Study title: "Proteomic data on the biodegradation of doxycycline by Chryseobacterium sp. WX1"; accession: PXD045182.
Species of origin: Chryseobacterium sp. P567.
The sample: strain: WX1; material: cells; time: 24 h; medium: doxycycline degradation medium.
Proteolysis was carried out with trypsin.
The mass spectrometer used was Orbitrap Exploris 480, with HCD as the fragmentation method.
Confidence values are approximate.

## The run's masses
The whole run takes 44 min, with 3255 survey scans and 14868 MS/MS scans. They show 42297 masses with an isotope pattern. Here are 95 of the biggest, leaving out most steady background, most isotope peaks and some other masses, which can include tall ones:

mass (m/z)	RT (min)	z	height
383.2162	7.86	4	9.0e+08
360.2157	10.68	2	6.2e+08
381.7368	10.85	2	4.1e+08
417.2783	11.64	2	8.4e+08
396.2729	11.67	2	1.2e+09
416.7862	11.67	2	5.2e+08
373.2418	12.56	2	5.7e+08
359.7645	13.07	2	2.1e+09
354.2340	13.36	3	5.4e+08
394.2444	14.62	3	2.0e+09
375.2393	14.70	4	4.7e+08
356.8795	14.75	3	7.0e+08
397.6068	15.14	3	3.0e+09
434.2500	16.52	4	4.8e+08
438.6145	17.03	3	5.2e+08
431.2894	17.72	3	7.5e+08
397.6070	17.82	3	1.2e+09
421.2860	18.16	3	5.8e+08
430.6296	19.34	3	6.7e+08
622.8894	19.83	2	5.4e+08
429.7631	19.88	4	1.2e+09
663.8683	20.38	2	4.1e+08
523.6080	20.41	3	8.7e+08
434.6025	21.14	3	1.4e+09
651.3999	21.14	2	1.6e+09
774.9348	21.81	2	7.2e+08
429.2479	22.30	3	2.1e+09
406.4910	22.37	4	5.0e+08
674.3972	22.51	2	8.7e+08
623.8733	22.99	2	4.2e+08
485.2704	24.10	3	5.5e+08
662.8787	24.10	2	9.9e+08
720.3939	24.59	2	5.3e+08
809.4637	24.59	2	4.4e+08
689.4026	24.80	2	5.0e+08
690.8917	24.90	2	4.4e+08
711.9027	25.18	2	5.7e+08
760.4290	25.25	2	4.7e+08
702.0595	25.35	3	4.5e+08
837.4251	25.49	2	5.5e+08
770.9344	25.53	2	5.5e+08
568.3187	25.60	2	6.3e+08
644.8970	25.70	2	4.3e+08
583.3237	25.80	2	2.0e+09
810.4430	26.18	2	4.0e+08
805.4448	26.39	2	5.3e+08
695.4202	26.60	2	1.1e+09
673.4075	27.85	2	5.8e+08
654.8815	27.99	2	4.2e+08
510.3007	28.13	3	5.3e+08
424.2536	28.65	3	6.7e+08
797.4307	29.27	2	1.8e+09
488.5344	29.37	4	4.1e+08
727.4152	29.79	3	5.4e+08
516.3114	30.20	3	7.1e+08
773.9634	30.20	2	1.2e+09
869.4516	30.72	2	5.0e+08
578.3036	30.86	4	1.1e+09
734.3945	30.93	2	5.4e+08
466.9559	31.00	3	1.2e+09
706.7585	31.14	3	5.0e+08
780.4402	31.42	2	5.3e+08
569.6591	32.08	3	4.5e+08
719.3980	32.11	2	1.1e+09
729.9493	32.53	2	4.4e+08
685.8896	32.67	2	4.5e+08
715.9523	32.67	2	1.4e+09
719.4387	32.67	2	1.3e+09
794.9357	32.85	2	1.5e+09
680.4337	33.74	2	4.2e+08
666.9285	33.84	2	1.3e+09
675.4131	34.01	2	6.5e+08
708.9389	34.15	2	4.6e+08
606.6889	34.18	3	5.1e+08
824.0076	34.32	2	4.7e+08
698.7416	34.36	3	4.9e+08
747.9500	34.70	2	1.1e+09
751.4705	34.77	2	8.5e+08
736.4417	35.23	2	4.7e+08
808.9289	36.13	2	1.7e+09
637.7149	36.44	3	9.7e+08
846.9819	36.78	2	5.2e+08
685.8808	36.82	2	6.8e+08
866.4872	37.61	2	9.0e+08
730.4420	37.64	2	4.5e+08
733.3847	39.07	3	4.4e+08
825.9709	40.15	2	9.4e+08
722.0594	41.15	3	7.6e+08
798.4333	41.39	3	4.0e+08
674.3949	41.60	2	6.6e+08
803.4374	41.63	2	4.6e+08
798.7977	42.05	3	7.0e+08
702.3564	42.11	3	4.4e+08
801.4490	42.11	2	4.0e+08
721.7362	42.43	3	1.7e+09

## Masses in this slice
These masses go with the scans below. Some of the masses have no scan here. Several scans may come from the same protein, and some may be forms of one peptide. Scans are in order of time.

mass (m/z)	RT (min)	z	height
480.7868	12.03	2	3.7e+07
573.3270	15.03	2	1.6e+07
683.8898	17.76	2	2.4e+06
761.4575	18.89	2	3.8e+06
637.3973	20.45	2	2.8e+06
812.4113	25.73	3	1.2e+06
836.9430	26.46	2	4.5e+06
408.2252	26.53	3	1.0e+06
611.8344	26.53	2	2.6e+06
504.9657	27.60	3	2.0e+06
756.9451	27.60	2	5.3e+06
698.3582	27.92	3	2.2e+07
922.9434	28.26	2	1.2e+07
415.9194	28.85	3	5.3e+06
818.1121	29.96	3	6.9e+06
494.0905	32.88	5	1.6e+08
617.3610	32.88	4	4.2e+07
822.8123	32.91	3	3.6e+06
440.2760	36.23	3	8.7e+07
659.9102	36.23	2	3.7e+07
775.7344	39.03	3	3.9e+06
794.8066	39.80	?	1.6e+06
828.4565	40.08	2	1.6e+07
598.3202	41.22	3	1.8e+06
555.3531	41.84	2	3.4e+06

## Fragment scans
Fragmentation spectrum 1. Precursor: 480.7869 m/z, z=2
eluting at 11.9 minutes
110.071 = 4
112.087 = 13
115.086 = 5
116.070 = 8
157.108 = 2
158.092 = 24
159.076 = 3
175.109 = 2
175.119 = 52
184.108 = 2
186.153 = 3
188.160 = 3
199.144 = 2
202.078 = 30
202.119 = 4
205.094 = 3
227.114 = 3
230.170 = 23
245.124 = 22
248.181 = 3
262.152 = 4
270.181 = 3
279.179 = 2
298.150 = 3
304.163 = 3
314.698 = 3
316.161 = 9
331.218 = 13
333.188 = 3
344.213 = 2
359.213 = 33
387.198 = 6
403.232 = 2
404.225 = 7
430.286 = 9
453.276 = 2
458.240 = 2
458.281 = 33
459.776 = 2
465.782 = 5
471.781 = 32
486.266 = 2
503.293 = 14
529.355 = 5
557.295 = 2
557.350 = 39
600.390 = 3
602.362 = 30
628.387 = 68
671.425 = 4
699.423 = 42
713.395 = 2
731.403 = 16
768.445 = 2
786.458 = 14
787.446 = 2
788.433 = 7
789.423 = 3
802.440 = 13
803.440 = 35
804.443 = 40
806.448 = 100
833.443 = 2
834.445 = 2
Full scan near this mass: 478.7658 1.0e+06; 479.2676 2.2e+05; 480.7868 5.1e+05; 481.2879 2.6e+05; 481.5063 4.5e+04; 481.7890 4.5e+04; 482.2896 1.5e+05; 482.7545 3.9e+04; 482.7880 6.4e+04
Proposed sequence: (+229.16)-EVVAASR
Reliability: very strong, 99%
From: Small ribosomal subunit protein uS7 (rpsG, A0A1Z3W7D7, Chryseobacterium indologenes)
Labelled peaks: 112.09 [immonium R-NH3]; 157.11 [y1-H2O]; 158.09 [y1-NH3]; 159.08 [internal-AS]; 175.12 [y1]; 199.14 [internal-VV]; 230.17 [whole tag]; 245.12 [y2-NH3]; 262.15 [y2]; 270.18 [internal-VVA]; 316.16 [y3-NH3]; 331.22 [a1]; 333.19 [y3]; 359.21 [b1]; 387.20 [y4-NH3]; 404.23 [y4]; 430.29 [a2]; 458.28 [b2]; 471.78 [parent-H2O++]; 486.27 [y5-NH3]; 503.29 [y5]; 529.36 [a3]; 557.35 [b3]; 600.39 [a4]; 602.36 [y6]; 628.39 [b4]; 671.43 [a5]; 699.42 [b5]; 768.45 [b6-H2O]; 786.46 [b6]

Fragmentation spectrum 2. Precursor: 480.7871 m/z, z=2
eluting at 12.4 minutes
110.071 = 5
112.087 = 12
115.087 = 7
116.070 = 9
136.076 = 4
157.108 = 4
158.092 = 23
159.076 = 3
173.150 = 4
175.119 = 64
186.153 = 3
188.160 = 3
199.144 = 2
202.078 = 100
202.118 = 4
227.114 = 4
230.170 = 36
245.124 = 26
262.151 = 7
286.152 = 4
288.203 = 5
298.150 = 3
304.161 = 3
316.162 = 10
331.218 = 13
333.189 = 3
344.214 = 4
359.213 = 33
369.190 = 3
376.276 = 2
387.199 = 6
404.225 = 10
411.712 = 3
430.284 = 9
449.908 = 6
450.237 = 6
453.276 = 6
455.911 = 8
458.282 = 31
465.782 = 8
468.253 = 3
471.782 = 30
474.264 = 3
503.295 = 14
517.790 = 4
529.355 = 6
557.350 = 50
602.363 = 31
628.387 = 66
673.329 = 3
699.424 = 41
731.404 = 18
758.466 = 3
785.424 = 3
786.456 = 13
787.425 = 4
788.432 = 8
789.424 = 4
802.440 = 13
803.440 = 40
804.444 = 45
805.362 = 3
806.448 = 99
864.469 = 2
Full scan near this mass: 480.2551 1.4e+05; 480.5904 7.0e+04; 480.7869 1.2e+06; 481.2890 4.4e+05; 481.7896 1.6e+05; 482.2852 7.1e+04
Same precursor as scan 1. Shared peaks include that scan's b5, b6, y1, y2, y3, y4, y5 and y6.
Proposed sequence: (+229.16)-EVVAASR
Reliability: very strong, 99%
From: Small ribosomal subunit protein uS7 (rpsG, A0A1Z3W7D7, Chryseobacterium indologenes)
Labelled peaks: 112.09 [immonium R-NH3]; 157.11 [y1-H2O]; 158.09 [y1-NH3]; 159.08 [internal-AS]; 175.12 [y1]; 199.14 [internal-VV]; 230.17 [whole tag]; 245.12 [y2-NH3]; 262.15 [y2]; 316.16 [y3-NH3]; 331.22 [a1]; 333.19 [y3]; 359.21 [b1]; 387.20 [y4-NH3]; 404.23 [y4]; 430.28 [a2]; 458.28 [b2]; 471.78 [parent-H2O++]; 503.30 [y5]; 529.36 [a3]; 557.35 [b3]; 602.36 [y6]; 628.39 [b4]; 699.42 [b5]; 758.47 [a6]; 786.46 [b6]

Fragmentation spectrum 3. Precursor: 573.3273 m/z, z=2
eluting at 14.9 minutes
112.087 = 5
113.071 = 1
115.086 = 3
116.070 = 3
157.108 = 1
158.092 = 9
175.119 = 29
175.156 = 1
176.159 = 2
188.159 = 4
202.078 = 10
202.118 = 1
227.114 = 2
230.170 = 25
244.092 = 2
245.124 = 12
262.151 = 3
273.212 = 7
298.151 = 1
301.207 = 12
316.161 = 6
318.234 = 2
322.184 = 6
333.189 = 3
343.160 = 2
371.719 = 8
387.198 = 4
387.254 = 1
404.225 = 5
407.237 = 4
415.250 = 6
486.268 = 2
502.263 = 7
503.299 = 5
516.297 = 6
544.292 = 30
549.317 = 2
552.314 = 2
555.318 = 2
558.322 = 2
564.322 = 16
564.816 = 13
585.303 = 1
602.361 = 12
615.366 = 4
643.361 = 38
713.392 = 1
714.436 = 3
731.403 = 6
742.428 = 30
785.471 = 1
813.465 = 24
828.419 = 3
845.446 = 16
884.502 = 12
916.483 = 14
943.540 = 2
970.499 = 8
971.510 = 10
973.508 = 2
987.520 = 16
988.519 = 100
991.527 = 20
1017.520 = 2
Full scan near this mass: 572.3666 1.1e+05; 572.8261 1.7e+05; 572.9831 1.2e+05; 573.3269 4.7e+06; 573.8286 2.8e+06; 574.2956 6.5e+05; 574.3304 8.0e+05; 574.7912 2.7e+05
Compared with scan 2, this peptide measures about 185.08 Da heavier. The peaks in common include scan 2's y1, y2, y3, y4 and y6. Moved by the same mass: that scan's b1 to 544.29 (b3 here), b2 to 643.36 (b4 here), b3 to 742.43 (b5 here), b4 to 813.47 (b6 here), b5 to 884.50 (b7 here).
Proposed sequence: (+229.16)-ANEVVAASR
Reliability: very strong, 99%
From: Small ribosomal subunit protein uS7 (rpsG, A0A1Z3W7D7, Chryseobacterium indologenes)
Labelled peaks: 112.09 [immonium R-NH3]; 157.11 [y1-H2O]; 158.09 [y1-NH3]; 175.12 [y1]; 230.17 [whole tag]; 244.09 [internal-NE]; 245.12 [y2-NH3]; 262.15 [y2]; 273.21 [a1]; 301.21 [b1]; 316.16 [y3-NH3]; 333.19 [y3]; 343.16 [internal-NEV]; 387.20 [y4-NH3]; 387.25 [a2]; 404.23 [y4]; 415.25 [b2]; 486.27 [y5-NH3]; 516.30 [a3]; 544.29 [b3]; 564.32 [parent-H2O++]; 564.82 [parent-NH3++]; 602.36 [y6]; 615.37 [a4]; 643.36 [b4]; 713.39 [y7-H2O]; 714.44 [a5]; 731.40 [y7]; 742.43 [b5]; 785.47 [a6]; 813.47 [b6]; 828.42 [y8-NH3]; 845.45 [y8]; 884.50 [b7]

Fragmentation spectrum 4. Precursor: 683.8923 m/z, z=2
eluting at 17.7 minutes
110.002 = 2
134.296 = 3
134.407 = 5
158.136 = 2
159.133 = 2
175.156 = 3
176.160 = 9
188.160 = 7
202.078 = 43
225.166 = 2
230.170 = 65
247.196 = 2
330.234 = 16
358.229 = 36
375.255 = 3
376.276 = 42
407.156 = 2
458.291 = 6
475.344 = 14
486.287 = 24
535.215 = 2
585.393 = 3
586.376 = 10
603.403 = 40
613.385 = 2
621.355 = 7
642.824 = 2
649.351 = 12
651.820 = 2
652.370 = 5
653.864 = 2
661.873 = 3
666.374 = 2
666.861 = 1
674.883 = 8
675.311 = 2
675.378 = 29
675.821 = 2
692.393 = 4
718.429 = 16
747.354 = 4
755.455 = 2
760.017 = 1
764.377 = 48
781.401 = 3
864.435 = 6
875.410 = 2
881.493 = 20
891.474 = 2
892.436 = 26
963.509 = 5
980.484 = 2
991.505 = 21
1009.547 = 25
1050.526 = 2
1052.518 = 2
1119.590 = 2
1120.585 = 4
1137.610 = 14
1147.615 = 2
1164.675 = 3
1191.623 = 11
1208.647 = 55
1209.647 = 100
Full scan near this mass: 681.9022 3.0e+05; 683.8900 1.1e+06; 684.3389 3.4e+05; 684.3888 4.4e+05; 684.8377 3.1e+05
Proposed sequence: (+229.16)-QQYDQVK(+229.16)
Reliability: very strong, 99%
From: HlyD family secretion protein (EU348_09330, A0A411DLY4, Chryseobacterium indologenes)
Labelled peaks: 230.17 [whole tag]; 330.23 [a1]; 358.23 [b1]; 376.28 [y1]; 407.16 [internal-QYD]; 458.29 [a2]; 475.34 [y2]; 486.29 [b2]; 535.22 [internal-QYDQ]; 585.39 [y3-H2O]; 586.38 [y3-NH3]; 603.40 [y3]; 621.36 [a3]; 649.35 [b3]; 674.88 [parent-H2O++]; 675.38 [parent-NH3++]; 718.43 [y4]; 747.35 [b4-NH3]; 764.38 [b4]; 864.44 [a5]; 875.41 [b5-NH3]; 881.49 [y5]; 892.44 [b5]; 963.51 [a6]; 991.51 [b6]; 1009.55 [y6]

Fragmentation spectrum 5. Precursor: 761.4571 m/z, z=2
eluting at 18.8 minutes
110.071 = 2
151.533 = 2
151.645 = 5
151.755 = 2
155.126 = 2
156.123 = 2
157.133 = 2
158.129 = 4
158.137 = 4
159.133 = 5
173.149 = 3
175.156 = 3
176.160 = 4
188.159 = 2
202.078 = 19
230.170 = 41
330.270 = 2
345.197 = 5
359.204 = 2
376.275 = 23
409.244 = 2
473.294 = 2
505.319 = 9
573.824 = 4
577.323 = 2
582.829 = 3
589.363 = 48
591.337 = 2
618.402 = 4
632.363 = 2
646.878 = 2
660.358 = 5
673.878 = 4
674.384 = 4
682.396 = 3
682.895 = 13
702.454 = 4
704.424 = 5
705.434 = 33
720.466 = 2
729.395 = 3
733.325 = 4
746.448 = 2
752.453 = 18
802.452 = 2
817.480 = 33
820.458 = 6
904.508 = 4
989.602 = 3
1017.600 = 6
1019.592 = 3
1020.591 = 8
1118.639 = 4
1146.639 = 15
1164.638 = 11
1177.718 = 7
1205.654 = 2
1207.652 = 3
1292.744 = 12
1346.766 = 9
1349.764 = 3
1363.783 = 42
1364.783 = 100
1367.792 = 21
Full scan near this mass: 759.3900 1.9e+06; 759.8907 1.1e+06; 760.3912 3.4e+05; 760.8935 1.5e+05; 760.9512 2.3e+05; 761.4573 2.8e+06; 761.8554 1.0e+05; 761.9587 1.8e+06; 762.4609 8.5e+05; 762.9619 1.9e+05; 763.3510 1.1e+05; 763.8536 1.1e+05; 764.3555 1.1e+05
Proposed sequence: (+229.16)-DK(+229.16)DSIEK(+229.16)
Reliability: very strong, 99%
From: Diaminopimelate epimerase (dapF, A0A411DM98, Chryseobacterium indologenes)
Labelled peaks: 230.17 [whole tag]; 345.20 [b1]; 376.28 [y1]; 505.32 [y2]; 573.82 [b6++]; 589.36 [y6++]; 618.40 [y3]; 702.45 [b2]; 705.43 [y4]; 752.45 [parent-H2O++]; 802.45 [y5-H2O]; 817.48 [b3]; 820.46 [y5]; 904.51 [b4]; 989.60 [a5]; 1017.60 [b5]; 1118.64 [a6]; 1146.64 [b6]; 1177.72 [y6]

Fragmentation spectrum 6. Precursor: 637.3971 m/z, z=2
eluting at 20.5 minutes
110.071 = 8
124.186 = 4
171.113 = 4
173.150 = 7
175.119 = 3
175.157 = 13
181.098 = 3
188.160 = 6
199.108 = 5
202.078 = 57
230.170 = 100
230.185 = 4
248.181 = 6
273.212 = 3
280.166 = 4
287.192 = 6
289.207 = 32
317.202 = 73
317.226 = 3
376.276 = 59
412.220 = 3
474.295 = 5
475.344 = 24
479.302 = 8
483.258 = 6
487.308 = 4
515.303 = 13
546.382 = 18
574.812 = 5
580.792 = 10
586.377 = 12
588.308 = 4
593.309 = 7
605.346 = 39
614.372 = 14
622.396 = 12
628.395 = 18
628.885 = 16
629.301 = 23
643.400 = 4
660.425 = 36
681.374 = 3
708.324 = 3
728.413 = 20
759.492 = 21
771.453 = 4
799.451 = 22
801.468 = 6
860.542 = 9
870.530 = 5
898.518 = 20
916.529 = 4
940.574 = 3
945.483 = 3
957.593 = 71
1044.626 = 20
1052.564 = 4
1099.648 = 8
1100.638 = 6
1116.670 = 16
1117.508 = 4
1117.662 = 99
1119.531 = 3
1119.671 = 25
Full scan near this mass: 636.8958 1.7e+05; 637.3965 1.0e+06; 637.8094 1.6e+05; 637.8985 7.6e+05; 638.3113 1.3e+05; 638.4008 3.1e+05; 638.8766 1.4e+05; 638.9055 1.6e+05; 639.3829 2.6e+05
Proposed sequence: (+229.16)-SPTVNAVK(+229.16)
Reliability: very strong, 99%
From: TolC family protein (EU348_05805, A0A411DK44, Chryseobacterium indologenes)
Labelled peaks: 171.11 [internal-AV]; 181.10 [internal-PT-H2O]; 199.11 [internal-PT]; 230.17 [whole tag]; 289.21 [a1]; 317.20 [b1]; 376.28 [y1]; 412.22 [internal-PTVN]; 475.34 [y2]; 479.30 [y7++]; 483.26 [internal-PTVNA]; 487.31 [a3]; 515.30 [b3]; 546.38 [y3]; 586.38 [a4]; 614.37 [b4]; 628.40 [parent-H2O++]; 628.89 [parent-NH3++]; 643.40 [y4-NH3]; 660.43 [y4]; 728.41 [b5]; 759.49 [y5]; 771.45 [a6]; 799.45 [b6]; 860.54 [y6]; 870.53 [a7]; 898.52 [b7]; 940.57 [y7-NH3]; 957.59 [y7]

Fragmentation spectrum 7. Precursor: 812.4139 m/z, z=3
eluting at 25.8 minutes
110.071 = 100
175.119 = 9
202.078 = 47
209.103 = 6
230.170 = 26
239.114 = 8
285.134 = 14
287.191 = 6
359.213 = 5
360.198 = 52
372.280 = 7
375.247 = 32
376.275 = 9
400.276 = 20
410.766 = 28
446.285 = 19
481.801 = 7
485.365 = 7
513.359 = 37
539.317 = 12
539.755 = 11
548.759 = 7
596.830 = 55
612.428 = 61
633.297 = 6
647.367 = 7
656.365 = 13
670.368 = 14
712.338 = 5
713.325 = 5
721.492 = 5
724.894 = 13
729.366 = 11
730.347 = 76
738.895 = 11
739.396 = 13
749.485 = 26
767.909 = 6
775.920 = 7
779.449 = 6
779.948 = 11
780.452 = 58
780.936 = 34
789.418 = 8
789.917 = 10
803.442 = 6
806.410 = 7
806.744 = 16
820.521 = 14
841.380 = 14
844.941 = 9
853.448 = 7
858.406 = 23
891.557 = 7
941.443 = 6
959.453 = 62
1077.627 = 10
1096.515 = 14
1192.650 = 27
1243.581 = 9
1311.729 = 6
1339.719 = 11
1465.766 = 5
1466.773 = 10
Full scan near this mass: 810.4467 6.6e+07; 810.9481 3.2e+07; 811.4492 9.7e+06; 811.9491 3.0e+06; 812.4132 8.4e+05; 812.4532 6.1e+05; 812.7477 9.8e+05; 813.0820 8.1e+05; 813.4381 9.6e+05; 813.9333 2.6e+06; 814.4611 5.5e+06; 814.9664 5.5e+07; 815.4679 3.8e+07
Proposed sequence: (+229.16)-GLIVHAAADDFHTQPTGN(+0.98)AGGR
Reliability: very strong, 98%
From: Superoxide dismutase family protein (EU348_19070, A0A411DS59, Chryseobacterium indologenes)
Labelled peaks: 110.07 [immonium H]; 175.12 [y1]; 209.10 [internal-HA]; 230.17 [whole tag]; 239.11 [internal-HT]; 285.13 [internal-FH]; 287.19 [b1]; 360.20 [y4]; 372.28 [a2]; 375.25 [b5++]; 400.28 [b2]; 410.77 [b6++]; 446.29 [b7++]; 481.80 [b8++]; 485.37 [a3]; 513.36 [b3]; 539.32 [b9++]; 539.76 [y11-H2O++]; 548.76 [y11++]; 596.83 [b10++]; 612.43 [b4]; 633.30 [y7]; 670.37 [b11++]; 712.34 [y8-H2O]; 713.33 [y8-NH3]; 721.49 [a5]; 730.35 [y8]; 738.90 [b12++]; 739.40 [b12++ iso1]; 749.49 [b5]; 789.42 [b13++]; 789.92 [b13++ iso1]; 806.41 [parent-H2O+++]; 806.74 [parent-NH3+++]; 820.52 [b6]; 841.38 [y9-NH3]; 844.94 [b14-NH3++]; 853.45 [b14++]; 858.41 [y9]; 891.56 [b7]; 941.44 [y10-H2O]; 959.45 [y10]; 1077.63 [b9]; 1096.52 [y11]; 1192.65 [b10]; 1243.58 [y12]; 1311.73 [a11]; 1339.72 [b11]

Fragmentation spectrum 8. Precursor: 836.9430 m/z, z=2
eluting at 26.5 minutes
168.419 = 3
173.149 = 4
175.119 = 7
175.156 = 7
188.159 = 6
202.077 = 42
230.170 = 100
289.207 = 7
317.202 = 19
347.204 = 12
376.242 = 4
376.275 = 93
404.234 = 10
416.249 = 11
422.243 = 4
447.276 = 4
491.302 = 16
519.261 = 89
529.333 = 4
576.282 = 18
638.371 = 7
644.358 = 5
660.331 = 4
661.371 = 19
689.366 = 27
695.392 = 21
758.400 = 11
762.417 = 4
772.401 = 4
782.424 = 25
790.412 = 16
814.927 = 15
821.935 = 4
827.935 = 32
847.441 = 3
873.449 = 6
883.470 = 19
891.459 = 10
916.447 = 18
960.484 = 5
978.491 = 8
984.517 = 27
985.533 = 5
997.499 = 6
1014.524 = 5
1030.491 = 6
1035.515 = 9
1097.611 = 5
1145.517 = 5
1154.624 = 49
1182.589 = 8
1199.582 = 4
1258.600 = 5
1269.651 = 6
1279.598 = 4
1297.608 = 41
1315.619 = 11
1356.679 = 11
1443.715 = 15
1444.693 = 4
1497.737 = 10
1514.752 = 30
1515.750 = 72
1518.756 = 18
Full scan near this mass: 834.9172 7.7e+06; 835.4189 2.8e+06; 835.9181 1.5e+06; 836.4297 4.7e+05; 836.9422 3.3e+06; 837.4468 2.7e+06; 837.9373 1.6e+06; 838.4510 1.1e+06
Proposed sequence: (+229.16)-SSDGLTTSGFDK(+229.16)
Reliability: very strong, 99%
From: 1-acyl-sn-glycerol-3-phosphate acyltransferase (EU348_03165, A0A411DIK5, Chryseobacterium indologenes)
Labelled peaks: 230.17 [whole tag]; 289.21 [a1]; 317.20 [b1]; 376.24 [a2]; 376.28 [y1]; 404.23 [b2]; 491.30 [y2]; 519.26 [b3]; 576.28 [b4]; 638.37 [y3]; 661.37 [a5]; 689.37 [b5]; 695.39 [y4]; 762.42 [a6]; 772.40 [b6-H2O]; 782.42 [y5]; 790.41 [b6]; 827.94 [parent-H2O++]; 873.45 [b7-H2O]; 883.47 [y6]; 891.46 [b7]; 960.48 [b8-H2O]; 978.49 [b8]; 984.52 [y7]; 1035.52 [b9]; 1097.61 [y8]; 1154.62 [y9]; 1182.59 [b10]; 1269.65 [y10]; 1279.60 [b11-H2O]; 1297.61 [b11]; 1356.68 [y11]

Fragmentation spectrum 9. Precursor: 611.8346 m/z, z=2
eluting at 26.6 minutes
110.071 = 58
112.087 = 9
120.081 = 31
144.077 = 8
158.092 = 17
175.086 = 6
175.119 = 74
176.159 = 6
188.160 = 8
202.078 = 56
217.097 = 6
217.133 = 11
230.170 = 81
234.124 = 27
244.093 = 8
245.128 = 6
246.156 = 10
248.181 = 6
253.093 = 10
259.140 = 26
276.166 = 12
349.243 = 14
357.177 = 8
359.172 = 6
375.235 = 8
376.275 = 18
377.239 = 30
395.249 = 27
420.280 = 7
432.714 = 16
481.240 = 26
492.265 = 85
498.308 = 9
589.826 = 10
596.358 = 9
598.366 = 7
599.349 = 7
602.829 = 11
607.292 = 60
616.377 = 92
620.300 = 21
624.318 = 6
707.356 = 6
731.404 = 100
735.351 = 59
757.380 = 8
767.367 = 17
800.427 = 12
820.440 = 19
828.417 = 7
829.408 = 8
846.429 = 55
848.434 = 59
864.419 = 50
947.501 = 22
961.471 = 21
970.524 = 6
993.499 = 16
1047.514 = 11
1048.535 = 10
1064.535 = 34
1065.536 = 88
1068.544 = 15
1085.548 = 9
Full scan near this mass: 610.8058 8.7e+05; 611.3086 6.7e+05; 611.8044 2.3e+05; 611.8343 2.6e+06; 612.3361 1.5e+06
Proposed sequence: (+229.16)-FN(+0.98)DQLVTR
Reliability: very strong, 99%
From: Small ribosomal subunit protein uS7 (rpsG, A0A1Z3W7D7, Chryseobacterium indologenes)
Labelled peaks: 112.09 [immonium R-NH3]; 120.08 [immonium F]; 158.09 [y1-NH3]; 175.12 [y1]; 230.17 [whole tag]; 244.09 [internal-DQ]; 259.14 [y2-NH3]; 276.17 [y2]; 349.24 [a1]; 357.18 [internal-DQL]; 375.24 [y3]; 377.24 [b1]; 492.27 [b2]; 598.37 [y5-H2O]; 599.35 [y5-NH3]; 602.83 [parent-H2O++]; 607.29 [b3]; 616.38 [y5]; 707.36 [a4]; 731.40 [y6]; 735.35 [b4]; 820.44 [a5]; 828.42 [y7-H2O]; 829.41 [y7-NH3]; 846.43 [y7]; 848.43 [b5]; 947.50 [b6]

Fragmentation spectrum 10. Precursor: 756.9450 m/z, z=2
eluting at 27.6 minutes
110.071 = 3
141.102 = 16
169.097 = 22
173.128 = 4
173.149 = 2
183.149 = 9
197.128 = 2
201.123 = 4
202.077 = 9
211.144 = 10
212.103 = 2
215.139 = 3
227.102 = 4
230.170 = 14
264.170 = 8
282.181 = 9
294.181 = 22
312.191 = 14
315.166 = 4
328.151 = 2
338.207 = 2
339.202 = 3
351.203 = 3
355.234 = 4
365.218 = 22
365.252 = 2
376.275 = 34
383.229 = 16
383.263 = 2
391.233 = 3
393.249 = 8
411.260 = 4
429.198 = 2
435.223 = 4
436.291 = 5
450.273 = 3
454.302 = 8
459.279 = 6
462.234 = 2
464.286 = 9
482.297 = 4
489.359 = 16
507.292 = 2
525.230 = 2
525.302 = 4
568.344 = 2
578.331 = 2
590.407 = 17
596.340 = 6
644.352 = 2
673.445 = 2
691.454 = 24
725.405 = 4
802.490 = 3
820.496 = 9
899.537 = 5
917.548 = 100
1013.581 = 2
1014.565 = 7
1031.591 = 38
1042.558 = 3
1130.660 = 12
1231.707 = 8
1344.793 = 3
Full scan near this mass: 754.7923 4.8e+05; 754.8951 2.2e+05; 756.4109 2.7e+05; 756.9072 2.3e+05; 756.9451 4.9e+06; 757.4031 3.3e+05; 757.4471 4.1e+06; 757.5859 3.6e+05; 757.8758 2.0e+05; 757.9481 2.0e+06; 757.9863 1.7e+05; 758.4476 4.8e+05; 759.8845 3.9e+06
Proposed sequence: APLTVNPETTIK(+229.16)
Reliability: very strong, 99%
From: CBS domain-containing protein (EU348_01205, A0A411DHM5, Chryseobacterium indologenes)
Labelled peaks: 141.10 [a2]; 169.10 [b2]; 173.13 [internal-TV-CO]; 183.15 [internal-PL-CO]; 197.13 [internal-LT-H2O]; 201.12 [internal-TV]; 211.14 [internal-PL]; 212.10 [internal-NP]; 215.14 [internal-LT]; 227.10 [internal-PE]; 230.17 [whole tag]; 264.17 [b3-H2O]; 282.18 [b3]; 294.18 [internal-PLT-H2O]; 312.19 [internal-PLT]; 315.17 [internal-TVN]; 328.15 [internal-PET]; 355.23 [a4]; 365.22 [b4-H2O]; 376.28 [y1]; 383.23 [b4]; 411.26 [internal-PLTV]; 429.20 [internal-PETT]; 450.27 [y6-H2O++]; 454.30 [a5]; 459.28 [y6++]; 464.29 [b5-H2O]; 482.30 [b5]; 489.36 [y2]; 507.29 [y7-H2O++]; 525.30 [internal-PLTVN]; 568.34 [a6]; 578.33 [b6-H2O]; 590.41 [y3]; 596.34 [b6]; 673.45 [y4-H2O]; 691.45 [y4]; 802.49 [y5-H2O]; 820.50 [y5]; 899.54 [y6-H2O]; 917.55 [y6]; 1013.58 [y7-H2O]; 1014.57 [y7-NH3]; 1031.59 [y7]; 1130.66 [y8]; 1231.71 [y9]; 1344.79 [y10]

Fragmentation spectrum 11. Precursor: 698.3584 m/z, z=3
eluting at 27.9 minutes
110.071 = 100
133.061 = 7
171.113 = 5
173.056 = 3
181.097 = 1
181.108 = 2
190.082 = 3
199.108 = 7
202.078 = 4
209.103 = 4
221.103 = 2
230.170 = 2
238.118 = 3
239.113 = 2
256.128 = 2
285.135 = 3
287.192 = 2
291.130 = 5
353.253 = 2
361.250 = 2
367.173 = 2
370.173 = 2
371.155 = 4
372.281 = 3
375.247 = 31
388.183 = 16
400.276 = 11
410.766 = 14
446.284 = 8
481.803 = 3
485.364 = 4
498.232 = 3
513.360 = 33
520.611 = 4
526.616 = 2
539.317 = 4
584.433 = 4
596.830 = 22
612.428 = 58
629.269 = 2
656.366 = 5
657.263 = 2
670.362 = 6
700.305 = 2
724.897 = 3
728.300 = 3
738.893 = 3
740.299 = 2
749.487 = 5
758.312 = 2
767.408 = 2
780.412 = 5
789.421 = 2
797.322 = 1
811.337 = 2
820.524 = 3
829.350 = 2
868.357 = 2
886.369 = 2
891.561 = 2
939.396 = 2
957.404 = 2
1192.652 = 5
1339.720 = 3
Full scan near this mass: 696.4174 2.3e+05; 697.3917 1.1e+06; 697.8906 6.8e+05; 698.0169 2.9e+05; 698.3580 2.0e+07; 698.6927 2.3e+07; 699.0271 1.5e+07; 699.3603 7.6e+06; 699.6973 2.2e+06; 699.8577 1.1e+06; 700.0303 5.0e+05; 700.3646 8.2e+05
Compared with scan 7, the neutral mass is about 342.17 Da lighter. Recurring here: scan 7's b8++, b9++, b10, b10++, b11, b11++, b12++ and b13++. Moved by the same mass: scan 7's y7 to 291.13 (y3 here), y8 to 388.18 (y4 here).
Proposed sequence: (+229.16)-GLIVHAAADDFHTQPTGN
Reliability: very strong, 99%
From: Superoxide dismutase family protein (EU348_19070, A0A411DS59, Chryseobacterium indologenes)
Labelled peaks: 110.07 [immonium H]; 133.06 [y1]; 171.11 [internal-PT-CO]; 173.06 [y2-NH3]; 181.10 [internal-PT-H2O]; 181.11 [internal-HA-CO]; 190.08 [y2]; 199.11 [internal-PT]; 209.10 [internal-HA]; 221.10 [internal-HT-H2O]; 230.17 [whole tag]; 238.12 [internal-PTG-H2O]; 239.11 [internal-HT]; 256.13 [internal-PTG]; 285.14 [internal-FH]; 287.19 [b1]; 291.13 [y3]; 367.17 [internal-HTQ]; 370.17 [y4-H2O]; 371.16 [y4-NH3]; 372.28 [a2]; 375.25 [b5++]; 388.18 [y4]; 400.28 [b2]; 410.77 [b6++]; 446.28 [b7++]; 481.80 [b8++]; 485.36 [a3]; 498.23 [y5-H2O]; 513.36 [b3]; 539.32 [b9++]; 584.43 [a4]; 596.83 [b10++]; 612.43 [b4]; 670.36 [b11++]; 738.89 [b12++]; 749.49 [b5]; 780.41 [b13-H2O++]; 789.42 [b13++]; 820.52 [b6]; 891.56 [b7]; 1192.65 [b10]; 1339.72 [b11]

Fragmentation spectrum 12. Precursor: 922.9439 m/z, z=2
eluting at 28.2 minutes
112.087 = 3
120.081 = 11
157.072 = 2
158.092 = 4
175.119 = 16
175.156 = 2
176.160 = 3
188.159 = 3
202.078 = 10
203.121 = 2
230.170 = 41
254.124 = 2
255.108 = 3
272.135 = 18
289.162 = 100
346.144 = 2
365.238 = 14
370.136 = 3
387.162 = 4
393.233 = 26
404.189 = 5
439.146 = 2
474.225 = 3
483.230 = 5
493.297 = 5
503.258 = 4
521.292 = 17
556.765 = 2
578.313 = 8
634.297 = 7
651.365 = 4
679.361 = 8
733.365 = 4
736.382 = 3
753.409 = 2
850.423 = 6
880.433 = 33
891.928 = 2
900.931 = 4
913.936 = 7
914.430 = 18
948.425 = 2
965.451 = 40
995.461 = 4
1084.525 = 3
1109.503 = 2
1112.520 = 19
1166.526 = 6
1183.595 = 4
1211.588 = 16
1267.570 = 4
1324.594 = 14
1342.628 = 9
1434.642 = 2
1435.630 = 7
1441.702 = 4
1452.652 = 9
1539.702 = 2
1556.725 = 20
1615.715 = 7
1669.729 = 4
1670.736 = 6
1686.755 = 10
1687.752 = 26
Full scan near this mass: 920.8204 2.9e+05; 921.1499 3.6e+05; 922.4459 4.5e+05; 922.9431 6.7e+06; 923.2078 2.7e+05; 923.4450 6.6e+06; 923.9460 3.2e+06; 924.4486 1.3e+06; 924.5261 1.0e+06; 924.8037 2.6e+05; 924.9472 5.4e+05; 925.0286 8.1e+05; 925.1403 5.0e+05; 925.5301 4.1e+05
Proposed sequence: (+229.16)-YQGTGNDFVMVDNR
Reliability: very strong, 99%
From: Diaminopimelate epimerase (dapF, A0A411DM98, Chryseobacterium indologenes)
Labelled peaks: 112.09 [immonium R-NH3]; 120.08 [immonium F]; 158.09 [y1-NH3]; 175.12 [y1]; 230.17 [whole tag]; 272.14 [y2-NH3]; 289.16 [y2]; 346.14 [internal-MVD]; 365.24 [a1]; 387.16 [y3-NH3]; 393.23 [b1]; 404.19 [y3]; 493.30 [a2]; 503.26 [y4]; 521.29 [b2]; 578.31 [b3]; 634.30 [y5]; 651.37 [a4]; 679.36 [b4]; 733.37 [y6]; 736.38 [b5]; 850.42 [b6]; 880.43 [y7]; 913.94 [parent-H2O++]; 914.43 [parent-NH3++]; 948.43 [b7-NH3]; 965.45 [b7]; 995.46 [y8]; 1084.53 [a8]; 1109.50 [y9]; 1112.52 [b8]; 1166.53 [y10]; 1183.60 [a9]; 1211.59 [b9]; 1267.57 [y11]; 1324.59 [y12]; 1342.63 [b10]; 1434.64 [y13-H2O]; 1435.63 [y13-NH3]; 1441.70 [b11]; 1452.65 [y13]; 1539.70 [b12-NH3]; 1556.73 [b12]

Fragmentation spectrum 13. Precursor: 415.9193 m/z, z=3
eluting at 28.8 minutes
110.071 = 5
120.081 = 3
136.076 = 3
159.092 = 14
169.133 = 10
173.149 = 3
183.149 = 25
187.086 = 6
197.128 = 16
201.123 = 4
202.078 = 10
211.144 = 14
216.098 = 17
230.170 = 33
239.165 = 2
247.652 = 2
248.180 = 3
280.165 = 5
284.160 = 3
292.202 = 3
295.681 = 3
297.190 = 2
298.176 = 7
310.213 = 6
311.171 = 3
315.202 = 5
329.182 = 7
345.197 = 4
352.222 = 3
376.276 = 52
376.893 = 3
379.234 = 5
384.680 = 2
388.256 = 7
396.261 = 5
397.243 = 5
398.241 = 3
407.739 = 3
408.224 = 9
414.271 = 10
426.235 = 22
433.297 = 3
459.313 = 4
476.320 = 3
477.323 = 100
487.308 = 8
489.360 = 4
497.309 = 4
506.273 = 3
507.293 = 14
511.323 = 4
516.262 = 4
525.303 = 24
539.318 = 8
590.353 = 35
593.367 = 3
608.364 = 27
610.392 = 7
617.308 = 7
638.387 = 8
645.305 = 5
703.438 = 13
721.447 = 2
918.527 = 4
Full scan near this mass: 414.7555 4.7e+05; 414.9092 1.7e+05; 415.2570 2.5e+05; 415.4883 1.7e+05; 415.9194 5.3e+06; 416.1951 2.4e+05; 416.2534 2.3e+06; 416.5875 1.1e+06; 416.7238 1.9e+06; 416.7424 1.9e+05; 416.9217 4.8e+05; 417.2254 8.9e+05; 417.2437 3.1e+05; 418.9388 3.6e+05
Proposed sequence: VPISQIMTK(+229.16)
Reliability: very strong, 99%
From: CBS domain-containing protein (EU348_01205, A0A411DHM5, Chryseobacterium indologenes)
Labelled peaks: 169.13 [a2]; 183.15 [internal-PI-CO]; 197.13 [b2]; 201.12 [internal-IS]; 211.14 [internal-PI]; 216.10 [internal-SQ]; 230.17 [whole tag]; 239.17 [y2++]; 280.17 [internal-PIS-H2O]; 292.20 [b3-H2O]; 295.68 [y3-H2O++]; 298.18 [internal-PIS]; 310.21 [b3]; 311.17 [internal-ISQ-H2O]; 329.18 [internal-ISQ]; 352.22 [y4-H2O++]; 376.28 [y1]; 379.23 [b4-H2O]; 397.24 [b4]; 426.24 [internal-PISQ]; 459.31 [y2-H2O]; 477.32 [y2]; 497.31 [a5]; 507.29 [b5-H2O]; 525.30 [b5]; 539.32 [internal-PISQI]; 590.35 [y3-H2O]; 608.36 [y3]; 610.39 [a6]; 638.39 [b6]; 703.44 [y4-H2O]; 721.45 [y4]; 918.53 [y6-H2O]

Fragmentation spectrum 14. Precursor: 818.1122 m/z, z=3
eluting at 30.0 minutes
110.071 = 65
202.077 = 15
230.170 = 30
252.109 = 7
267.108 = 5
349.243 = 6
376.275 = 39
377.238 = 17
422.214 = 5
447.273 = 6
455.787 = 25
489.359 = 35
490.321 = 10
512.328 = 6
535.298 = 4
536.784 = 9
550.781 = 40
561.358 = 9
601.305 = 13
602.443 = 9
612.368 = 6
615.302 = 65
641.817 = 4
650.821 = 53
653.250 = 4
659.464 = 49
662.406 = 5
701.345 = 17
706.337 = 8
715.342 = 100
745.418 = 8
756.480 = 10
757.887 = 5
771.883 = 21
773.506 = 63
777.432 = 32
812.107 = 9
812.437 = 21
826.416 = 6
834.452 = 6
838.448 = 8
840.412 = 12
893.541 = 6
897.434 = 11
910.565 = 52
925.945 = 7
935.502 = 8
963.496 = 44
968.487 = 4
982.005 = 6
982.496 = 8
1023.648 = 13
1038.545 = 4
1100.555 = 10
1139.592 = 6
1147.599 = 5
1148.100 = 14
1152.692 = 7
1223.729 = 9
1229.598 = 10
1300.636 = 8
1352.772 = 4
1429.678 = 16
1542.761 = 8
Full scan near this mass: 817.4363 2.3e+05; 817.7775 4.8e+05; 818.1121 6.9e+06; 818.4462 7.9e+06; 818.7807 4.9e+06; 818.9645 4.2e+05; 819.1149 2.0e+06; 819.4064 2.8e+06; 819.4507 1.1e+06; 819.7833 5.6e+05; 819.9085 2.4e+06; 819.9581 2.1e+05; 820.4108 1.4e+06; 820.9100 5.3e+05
Proposed sequence: (+229.16)-FIATDGEHEAEIHNGIIK(+229.16)
Reliability: very strong, 99%
From: Diaminopimelate epimerase (dapF, A0A411DM98, Chryseobacterium indologenes)
Labelled peaks: 110.07 [immonium H]; 230.17 [whole tag]; 252.11 [internal-HN]; 267.11 [internal-EH]; 349.24 [a1]; 376.28 [y1]; 377.24 [b1]; 422.21 [internal-IHNG]; 447.27 [y6-NH3++]; 455.79 [y6++]; 489.36 [y2]; 490.32 [b2]; 512.33 [y7++]; 550.78 [b8++]; 561.36 [b3]; 602.44 [y3]; 612.37 [y9++]; 615.30 [b9++]; 641.82 [b10-H2O++]; 650.82 [b10++]; 659.46 [y4]; 662.41 [b4]; 706.34 [b11-H2O++]; 715.34 [b11++]; 745.42 [y11++]; 756.48 [y5-NH3]; 771.88 [b12++]; 773.51 [y5]; 777.43 [b5]; 812.11 [parent-H2O+++]; 812.44 [parent-NH3+++]; 834.45 [b6]; 838.45 [y13++]; 840.41 [b13++]; 893.54 [y6-NH3]; 897.43 [b14++]; 910.57 [y6]; 925.95 [b15++]; 935.50 [a7]; 963.50 [b7]; 982.01 [y16++]; 982.50 [b16++]; 1023.65 [y7]; 1038.55 [y17++]; 1100.56 [b8]; 1152.69 [y8]; 1223.73 [y9]; 1229.60 [b9]; 1300.64 [b10]; 1352.77 [y10]; 1429.68 [b11]; 1542.76 [b12]

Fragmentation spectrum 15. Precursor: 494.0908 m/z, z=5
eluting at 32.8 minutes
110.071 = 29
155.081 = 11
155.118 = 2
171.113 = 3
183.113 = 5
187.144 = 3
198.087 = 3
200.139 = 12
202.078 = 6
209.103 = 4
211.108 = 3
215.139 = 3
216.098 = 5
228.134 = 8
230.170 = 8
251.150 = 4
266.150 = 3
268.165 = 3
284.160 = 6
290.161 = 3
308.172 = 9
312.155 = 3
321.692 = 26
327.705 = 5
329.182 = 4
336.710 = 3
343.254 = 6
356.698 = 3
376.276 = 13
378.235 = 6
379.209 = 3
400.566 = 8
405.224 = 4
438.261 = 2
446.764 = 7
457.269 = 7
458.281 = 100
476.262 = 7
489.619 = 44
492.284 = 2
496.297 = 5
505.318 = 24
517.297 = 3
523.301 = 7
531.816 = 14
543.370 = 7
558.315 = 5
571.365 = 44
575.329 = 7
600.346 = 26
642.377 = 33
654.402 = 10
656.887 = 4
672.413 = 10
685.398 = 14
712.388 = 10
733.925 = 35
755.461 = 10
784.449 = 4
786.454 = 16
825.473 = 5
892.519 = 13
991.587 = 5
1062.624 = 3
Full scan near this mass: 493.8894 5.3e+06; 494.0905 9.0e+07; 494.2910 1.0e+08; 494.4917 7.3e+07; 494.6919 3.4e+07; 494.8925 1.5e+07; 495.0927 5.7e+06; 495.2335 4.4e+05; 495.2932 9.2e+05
Proposed sequence: (+229.16)-LDITNLTPGIHAVHIHEK(+229.16)
Reliability: strong, 90%
Alternatives: (+229.16)-LEVTNLTPGIHAVHIHEK(+229.16) (very weak, 10%)
The fragments do not clearly separate these candidates.
From: Superoxide dismutase family protein (EU348_19070, A0A411DS59, Chryseobacterium indologenes)
Labelled peaks for the first candidate: 110.07 [immonium H]; 155.08 [internal-PG]; 171.11 [internal-GI]; 187.14 [internal-IT-CO]; 198.09 [internal-TN-H2O]; 200.14 [internal-NL-CO]; 209.10 [internal-HA]; 215.14 [internal-IT]; 216.10 [internal-TN]; 228.13 [internal-NL]; 230.17 [whole tag]; 251.15 [internal-IH]; 268.17 [internal-PGI]; 308.17 [internal-GIH]; 321.69 [y3++]; 329.18 [internal-ITN]; 343.25 [b1]; 376.28 [y1]; 378.24 [y4++]; 379.21 [internal-GIHA]; 400.57 [y8+++]; 405.22 [internal-PGIH]; 438.26 [y9+++]; 446.76 [y5++]; 457.27 [y10+++]; 458.28 [b2]; 476.26 [internal-PGIHA]; 489.62 [y11+++]; 496.30 [y6++]; 505.32 [y2]; 523.30 [y12+++]; 531.82 [y7++]; 543.37 [a3]; 571.37 [b3]; 575.33 [internal-PGIHAV]; 600.35 [y8++]; 642.38 [y3]; 654.40 [b4-H2O]; 656.89 [y9++]; 672.41 [b4]; 685.40 [y10++]; 733.93 [y11++]; 755.46 [y4]; 784.45 [y12++]; 786.45 [b5]; 892.52 [y5]; 991.59 [y6]; 1062.62 [y7]

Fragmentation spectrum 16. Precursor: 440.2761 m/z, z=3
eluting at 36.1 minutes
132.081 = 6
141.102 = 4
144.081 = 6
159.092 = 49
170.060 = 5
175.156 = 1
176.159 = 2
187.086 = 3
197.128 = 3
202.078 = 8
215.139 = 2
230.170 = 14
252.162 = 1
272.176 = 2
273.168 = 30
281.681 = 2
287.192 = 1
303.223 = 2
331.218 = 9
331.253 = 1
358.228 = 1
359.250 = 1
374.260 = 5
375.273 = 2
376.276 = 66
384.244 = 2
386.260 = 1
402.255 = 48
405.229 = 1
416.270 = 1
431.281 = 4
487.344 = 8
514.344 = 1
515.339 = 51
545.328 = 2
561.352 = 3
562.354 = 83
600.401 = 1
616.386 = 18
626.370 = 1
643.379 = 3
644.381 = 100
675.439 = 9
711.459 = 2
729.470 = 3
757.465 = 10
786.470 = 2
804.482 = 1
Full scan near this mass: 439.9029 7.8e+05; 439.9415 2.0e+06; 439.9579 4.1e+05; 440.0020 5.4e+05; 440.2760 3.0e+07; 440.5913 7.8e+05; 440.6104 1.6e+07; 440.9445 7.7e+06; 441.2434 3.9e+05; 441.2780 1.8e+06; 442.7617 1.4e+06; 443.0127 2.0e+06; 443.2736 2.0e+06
Proposed sequence: (+229.16)-TALEIWK(+229.16)
Reliability: very strong, 99%
From: Small ribosomal subunit protein uS7 (rpsG, A0A1Z3W7D7, Chryseobacterium indologenes)
Labelled peaks: 159.09 [immonium W]; 230.17 [whole tag]; 273.17 [y2-NH3++]; 281.68 [y2++]; 303.22 [a1]; 331.22 [b1]; 359.25 [y1-NH3]; 374.26 [a2]; 376.28 [y1]; 384.24 [b2-H2O]; 402.26 [b2]; 487.34 [a3]; 515.34 [b3]; 545.33 [y2-NH3]; 562.35 [y2]; 616.39 [a4]; 626.37 [b4-H2O]; 644.38 [b4]; 675.44 [y3]; 729.47 [a5]; 757.47 [b5]; 786.47 [y4-H2O]; 804.48 [y4]

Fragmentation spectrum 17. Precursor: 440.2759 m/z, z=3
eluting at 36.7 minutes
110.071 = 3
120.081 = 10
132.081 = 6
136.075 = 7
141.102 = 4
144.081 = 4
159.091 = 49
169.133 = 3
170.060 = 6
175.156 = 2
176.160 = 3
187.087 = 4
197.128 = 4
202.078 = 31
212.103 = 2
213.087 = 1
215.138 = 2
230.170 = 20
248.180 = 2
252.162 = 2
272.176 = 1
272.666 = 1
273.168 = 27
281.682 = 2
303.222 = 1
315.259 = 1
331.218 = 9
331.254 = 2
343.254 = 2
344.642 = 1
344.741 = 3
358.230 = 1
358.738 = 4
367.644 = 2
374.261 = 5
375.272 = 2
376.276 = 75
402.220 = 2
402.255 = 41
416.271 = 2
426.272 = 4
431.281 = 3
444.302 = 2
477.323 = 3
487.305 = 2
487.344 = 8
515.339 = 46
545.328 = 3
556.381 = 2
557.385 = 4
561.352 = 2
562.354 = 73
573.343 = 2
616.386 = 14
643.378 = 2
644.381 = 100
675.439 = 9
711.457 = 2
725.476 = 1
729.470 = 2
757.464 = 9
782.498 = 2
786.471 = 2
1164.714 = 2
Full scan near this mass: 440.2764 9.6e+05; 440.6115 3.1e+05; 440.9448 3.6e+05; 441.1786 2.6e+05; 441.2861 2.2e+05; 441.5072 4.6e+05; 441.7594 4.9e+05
The same precursor as scan 16. Shared peaks include scan 16's b2, b3, b4, b5, y1, y2, y2++ and y3.
Proposed sequence: (+229.16)-TALEIWK(+229.16)
Reliability: strong, 95%
From: Small ribosomal subunit protein uS7 (rpsG, A0A1Z3W7D7, Chryseobacterium indologenes)
Labelled peaks: 159.09 [immonium W]; 230.17 [whole tag]; 273.17 [y2-NH3++]; 281.68 [y2++]; 303.22 [a1]; 331.22 [b1]; 374.26 [a2]; 376.28 [y1]; 402.26 [b2]; 487.34 [a3]; 515.34 [b3]; 545.33 [y2-NH3]; 562.35 [y2]; 616.39 [a4]; 644.38 [b4]; 675.44 [y3]; 729.47 [a5]; 757.46 [b5]; 786.47 [y4-H2O]

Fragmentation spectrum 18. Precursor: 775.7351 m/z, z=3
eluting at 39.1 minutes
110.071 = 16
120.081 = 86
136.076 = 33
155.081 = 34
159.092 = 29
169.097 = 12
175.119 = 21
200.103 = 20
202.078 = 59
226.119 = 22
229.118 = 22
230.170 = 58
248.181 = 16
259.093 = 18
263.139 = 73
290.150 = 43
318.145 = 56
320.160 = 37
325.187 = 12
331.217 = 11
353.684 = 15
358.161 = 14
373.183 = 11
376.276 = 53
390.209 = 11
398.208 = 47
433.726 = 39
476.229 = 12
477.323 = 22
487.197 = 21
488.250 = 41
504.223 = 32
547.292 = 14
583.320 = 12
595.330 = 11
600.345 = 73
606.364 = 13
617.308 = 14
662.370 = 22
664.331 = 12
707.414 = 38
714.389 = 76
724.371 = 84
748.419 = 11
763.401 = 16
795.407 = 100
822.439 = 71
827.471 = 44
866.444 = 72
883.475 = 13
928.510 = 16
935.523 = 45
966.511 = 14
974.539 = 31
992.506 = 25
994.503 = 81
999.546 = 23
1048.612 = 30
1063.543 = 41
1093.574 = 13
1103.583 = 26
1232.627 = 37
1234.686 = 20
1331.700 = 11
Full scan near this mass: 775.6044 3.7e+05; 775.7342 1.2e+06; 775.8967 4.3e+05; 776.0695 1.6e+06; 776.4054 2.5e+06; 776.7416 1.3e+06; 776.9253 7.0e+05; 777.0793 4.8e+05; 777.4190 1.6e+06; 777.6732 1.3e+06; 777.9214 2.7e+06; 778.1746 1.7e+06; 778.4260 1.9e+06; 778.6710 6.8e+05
Proposed sequence: (+229.16)-TYTEAAQVEEFINPINTR
Reliability: very strong, 99%
From: HlyD family secretion protein (EU348_09330, A0A411DLY4, Chryseobacterium indologenes)
Labelled peaks: 120.08 [immonium F]; 136.08 [immonium Y]; 175.12 [y1]; 200.10 [internal-AQ]; 229.12 [internal-VE]; 230.17 [whole tag]; 259.09 [internal-EE]; 325.19 [internal-INP]; 331.22 [b1]; 358.16 [internal-VEE]; 373.18 [y3-NH3]; 390.21 [y3]; 583.32 [y5-NH3]; 595.33 [b3]; 600.35 [y5]; 714.39 [y6]; 724.37 [b4]; 795.41 [b5]; 827.47 [y7]; 866.44 [b6]; 966.51 [a7]; 974.54 [y8]; 994.50 [b7]; 1093.57 [b8]; 1103.58 [y9]; 1232.63 [y10]; 1331.70 [y11]

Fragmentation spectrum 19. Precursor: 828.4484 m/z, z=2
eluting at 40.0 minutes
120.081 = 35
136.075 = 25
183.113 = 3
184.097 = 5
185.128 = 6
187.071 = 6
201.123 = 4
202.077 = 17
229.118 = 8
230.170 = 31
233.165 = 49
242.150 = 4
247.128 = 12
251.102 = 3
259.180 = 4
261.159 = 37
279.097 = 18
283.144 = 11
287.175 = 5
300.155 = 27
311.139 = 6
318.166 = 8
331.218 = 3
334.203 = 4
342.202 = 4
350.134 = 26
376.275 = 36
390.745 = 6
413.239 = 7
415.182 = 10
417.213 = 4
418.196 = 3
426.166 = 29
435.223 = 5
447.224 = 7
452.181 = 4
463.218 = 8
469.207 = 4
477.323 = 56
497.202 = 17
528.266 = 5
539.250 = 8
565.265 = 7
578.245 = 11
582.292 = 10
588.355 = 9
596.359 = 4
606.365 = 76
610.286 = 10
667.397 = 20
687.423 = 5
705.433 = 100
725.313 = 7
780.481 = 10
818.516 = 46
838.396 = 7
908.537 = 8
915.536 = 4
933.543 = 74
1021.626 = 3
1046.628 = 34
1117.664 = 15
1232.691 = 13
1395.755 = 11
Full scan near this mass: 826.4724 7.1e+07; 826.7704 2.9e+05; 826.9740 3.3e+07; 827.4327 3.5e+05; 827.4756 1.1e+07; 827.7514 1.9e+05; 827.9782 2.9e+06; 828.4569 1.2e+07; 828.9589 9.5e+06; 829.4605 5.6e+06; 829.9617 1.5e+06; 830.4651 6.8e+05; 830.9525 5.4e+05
Proposed sequence: IFYDALDIVETK(+229.16)
Reliability: strong, 90%
From: Small ribosomal subunit protein uS7 (rpsG, A0A1Z3W7D7, Chryseobacterium indologenes)
Labelled peaks: 120.08 [immonium F]; 136.08 [immonium Y]; 185.13 [internal-AL]; 187.07 [internal-DA]; 201.12 [internal-LD-CO]; 229.12 [internal-LD]; 230.17 [whole tag]; 233.17 [a2]; 251.10 [internal-YD-CO]; 261.16 [b2]; 279.10 [internal-YD]; 283.14 [internal-FY-CO]; 300.16 [internal-DAL]; 311.14 [internal-FY]; 342.20 [internal-LDI]; 350.13 [internal-YDA]; 376.28 [y1]; 413.24 [internal-ALDI]; 415.18 [internal-DALD]; 426.17 [internal-FYD]; 463.22 [internal-YDAL]; 477.32 [y2]; 497.20 [internal-FYDA]; 539.25 [b4]; 582.29 [a5]; 588.36 [y3-H2O]; 606.37 [y3]; 610.29 [b5]; 687.42 [y4-H2O]; 705.43 [y4]; 818.52 [y5]; 838.40 [b7]; 915.54 [y6-H2O]; 933.54 [y6]; 1046.63 [y7]; 1117.66 [y8]; 1232.69 [y9]; 1395.76 [y10]

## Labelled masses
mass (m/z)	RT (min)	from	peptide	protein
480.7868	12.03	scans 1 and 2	(+229.16)-EVVAASR	rpsG
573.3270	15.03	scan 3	(+229.16)-ANEVVAASR	rpsG
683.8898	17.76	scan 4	(+229.16)-QQYDQVK(+229.16)	HlyD family secretion protein (A0A411DLY4)
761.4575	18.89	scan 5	(+229.16)-DK(+229.16)DSIEK(+229.16)	dapF
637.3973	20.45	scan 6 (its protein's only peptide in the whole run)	(+229.16)-SPTVNAVK(+229.16)	TolC family protein (A0A411DK44) (rests on one peptide)
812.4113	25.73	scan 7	(+229.16)-GLIVHAAADDFHTQPTGN(+0.98)AGGR	Superoxide dismutase family protein (A0A411DS59)
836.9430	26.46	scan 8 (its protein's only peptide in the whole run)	(+229.16)-SSDGLTTSGFDK(+229.16)	1-acyl-sn-glycerol-3-phosphate acyltransferase (A0A411DIK5) (rests on one peptide)
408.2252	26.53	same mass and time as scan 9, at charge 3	(+229.16)-FN(+0.98)DQLVTR	rpsG
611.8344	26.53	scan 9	(+229.16)-FN(+0.98)DQLVTR	rpsG
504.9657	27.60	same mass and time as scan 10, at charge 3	APLTVNPETTIK(+229.16)	CBS domain-containing protein (A0A411DHM5)
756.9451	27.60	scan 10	APLTVNPETTIK(+229.16)	CBS domain-containing protein (A0A411DHM5)
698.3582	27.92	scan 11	(+229.16)-GLIVHAAADDFHTQPTGN	Superoxide dismutase family protein (A0A411DS59)
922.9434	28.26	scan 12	(+229.16)-YQGTGNDFVMVDNR	dapF
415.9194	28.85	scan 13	VPISQIMTK(+229.16)	CBS domain-containing protein (A0A411DHM5)
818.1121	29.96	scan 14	(+229.16)-FIATDGEHEAEIHNGIIK(+229.16)	dapF
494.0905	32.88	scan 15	(+229.16)-LDITNLTPGIHAVHIHEK(+229.16)	Superoxide dismutase family protein (A0A411DS59)
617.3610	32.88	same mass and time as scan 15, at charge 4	(+229.16)-LDITNLTPGIHAVHIHEK(+229.16)	Superoxide dismutase family protein (A0A411DS59)
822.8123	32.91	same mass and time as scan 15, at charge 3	(+229.16)-LDITNLTPGIHAVHIHEK(+229.16)	Superoxide dismutase family protein (A0A411DS59)
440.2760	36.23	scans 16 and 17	(+229.16)-TALEIWK(+229.16)	rpsG
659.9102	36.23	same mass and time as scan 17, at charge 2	(+229.16)-TALEIWK(+229.16)	rpsG
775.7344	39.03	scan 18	(+229.16)-TYTEAAQVEEFINPINTR	HlyD family secretion protein (A0A411DLY4)
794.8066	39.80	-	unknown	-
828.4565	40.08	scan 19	IFYDALDIVETK(+229.16)	rpsG
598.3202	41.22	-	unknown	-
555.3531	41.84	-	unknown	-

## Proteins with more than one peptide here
- Scans 1, 2, 3, 9, 16, 17 and 19: 5 peptides of Small ribosomal subunit protein uS7 (rpsG, A0A1Z3W7D7, Chryseobacterium indologenes). These scans cover residues 17-24, 41-52, 59-65 and 123-131 of its 158 residues.
- Scans 4 and 18: 2 peptides of HlyD family secretion protein (EU348_09330, A0A411DLY4, Chryseobacterium indologenes). These scans cover residues 63-80 and 178-184 of its 371 residues.
- Scans 5, 12 and 14: 3 peptides of Diaminopimelate epimerase (dapF, A0A411DM98, Chryseobacterium indologenes). These scans cover residues 6-19, 26-32 and 94-111 of its 255 residues.
- Scans 7, 11 and 15: 3 peptides of Superoxide dismutase family protein (EU348_19070, A0A411DS59, Chryseobacterium indologenes). These scans cover residues 52-69 and 139-160 of its 167 residues.
- Scans 10 and 13: 2 peptides of CBS domain-containing protein (EU348_01205, A0A411DHM5, Chryseobacterium indologenes). These scans cover residues 5-13 and 92-103 of its 142 residues.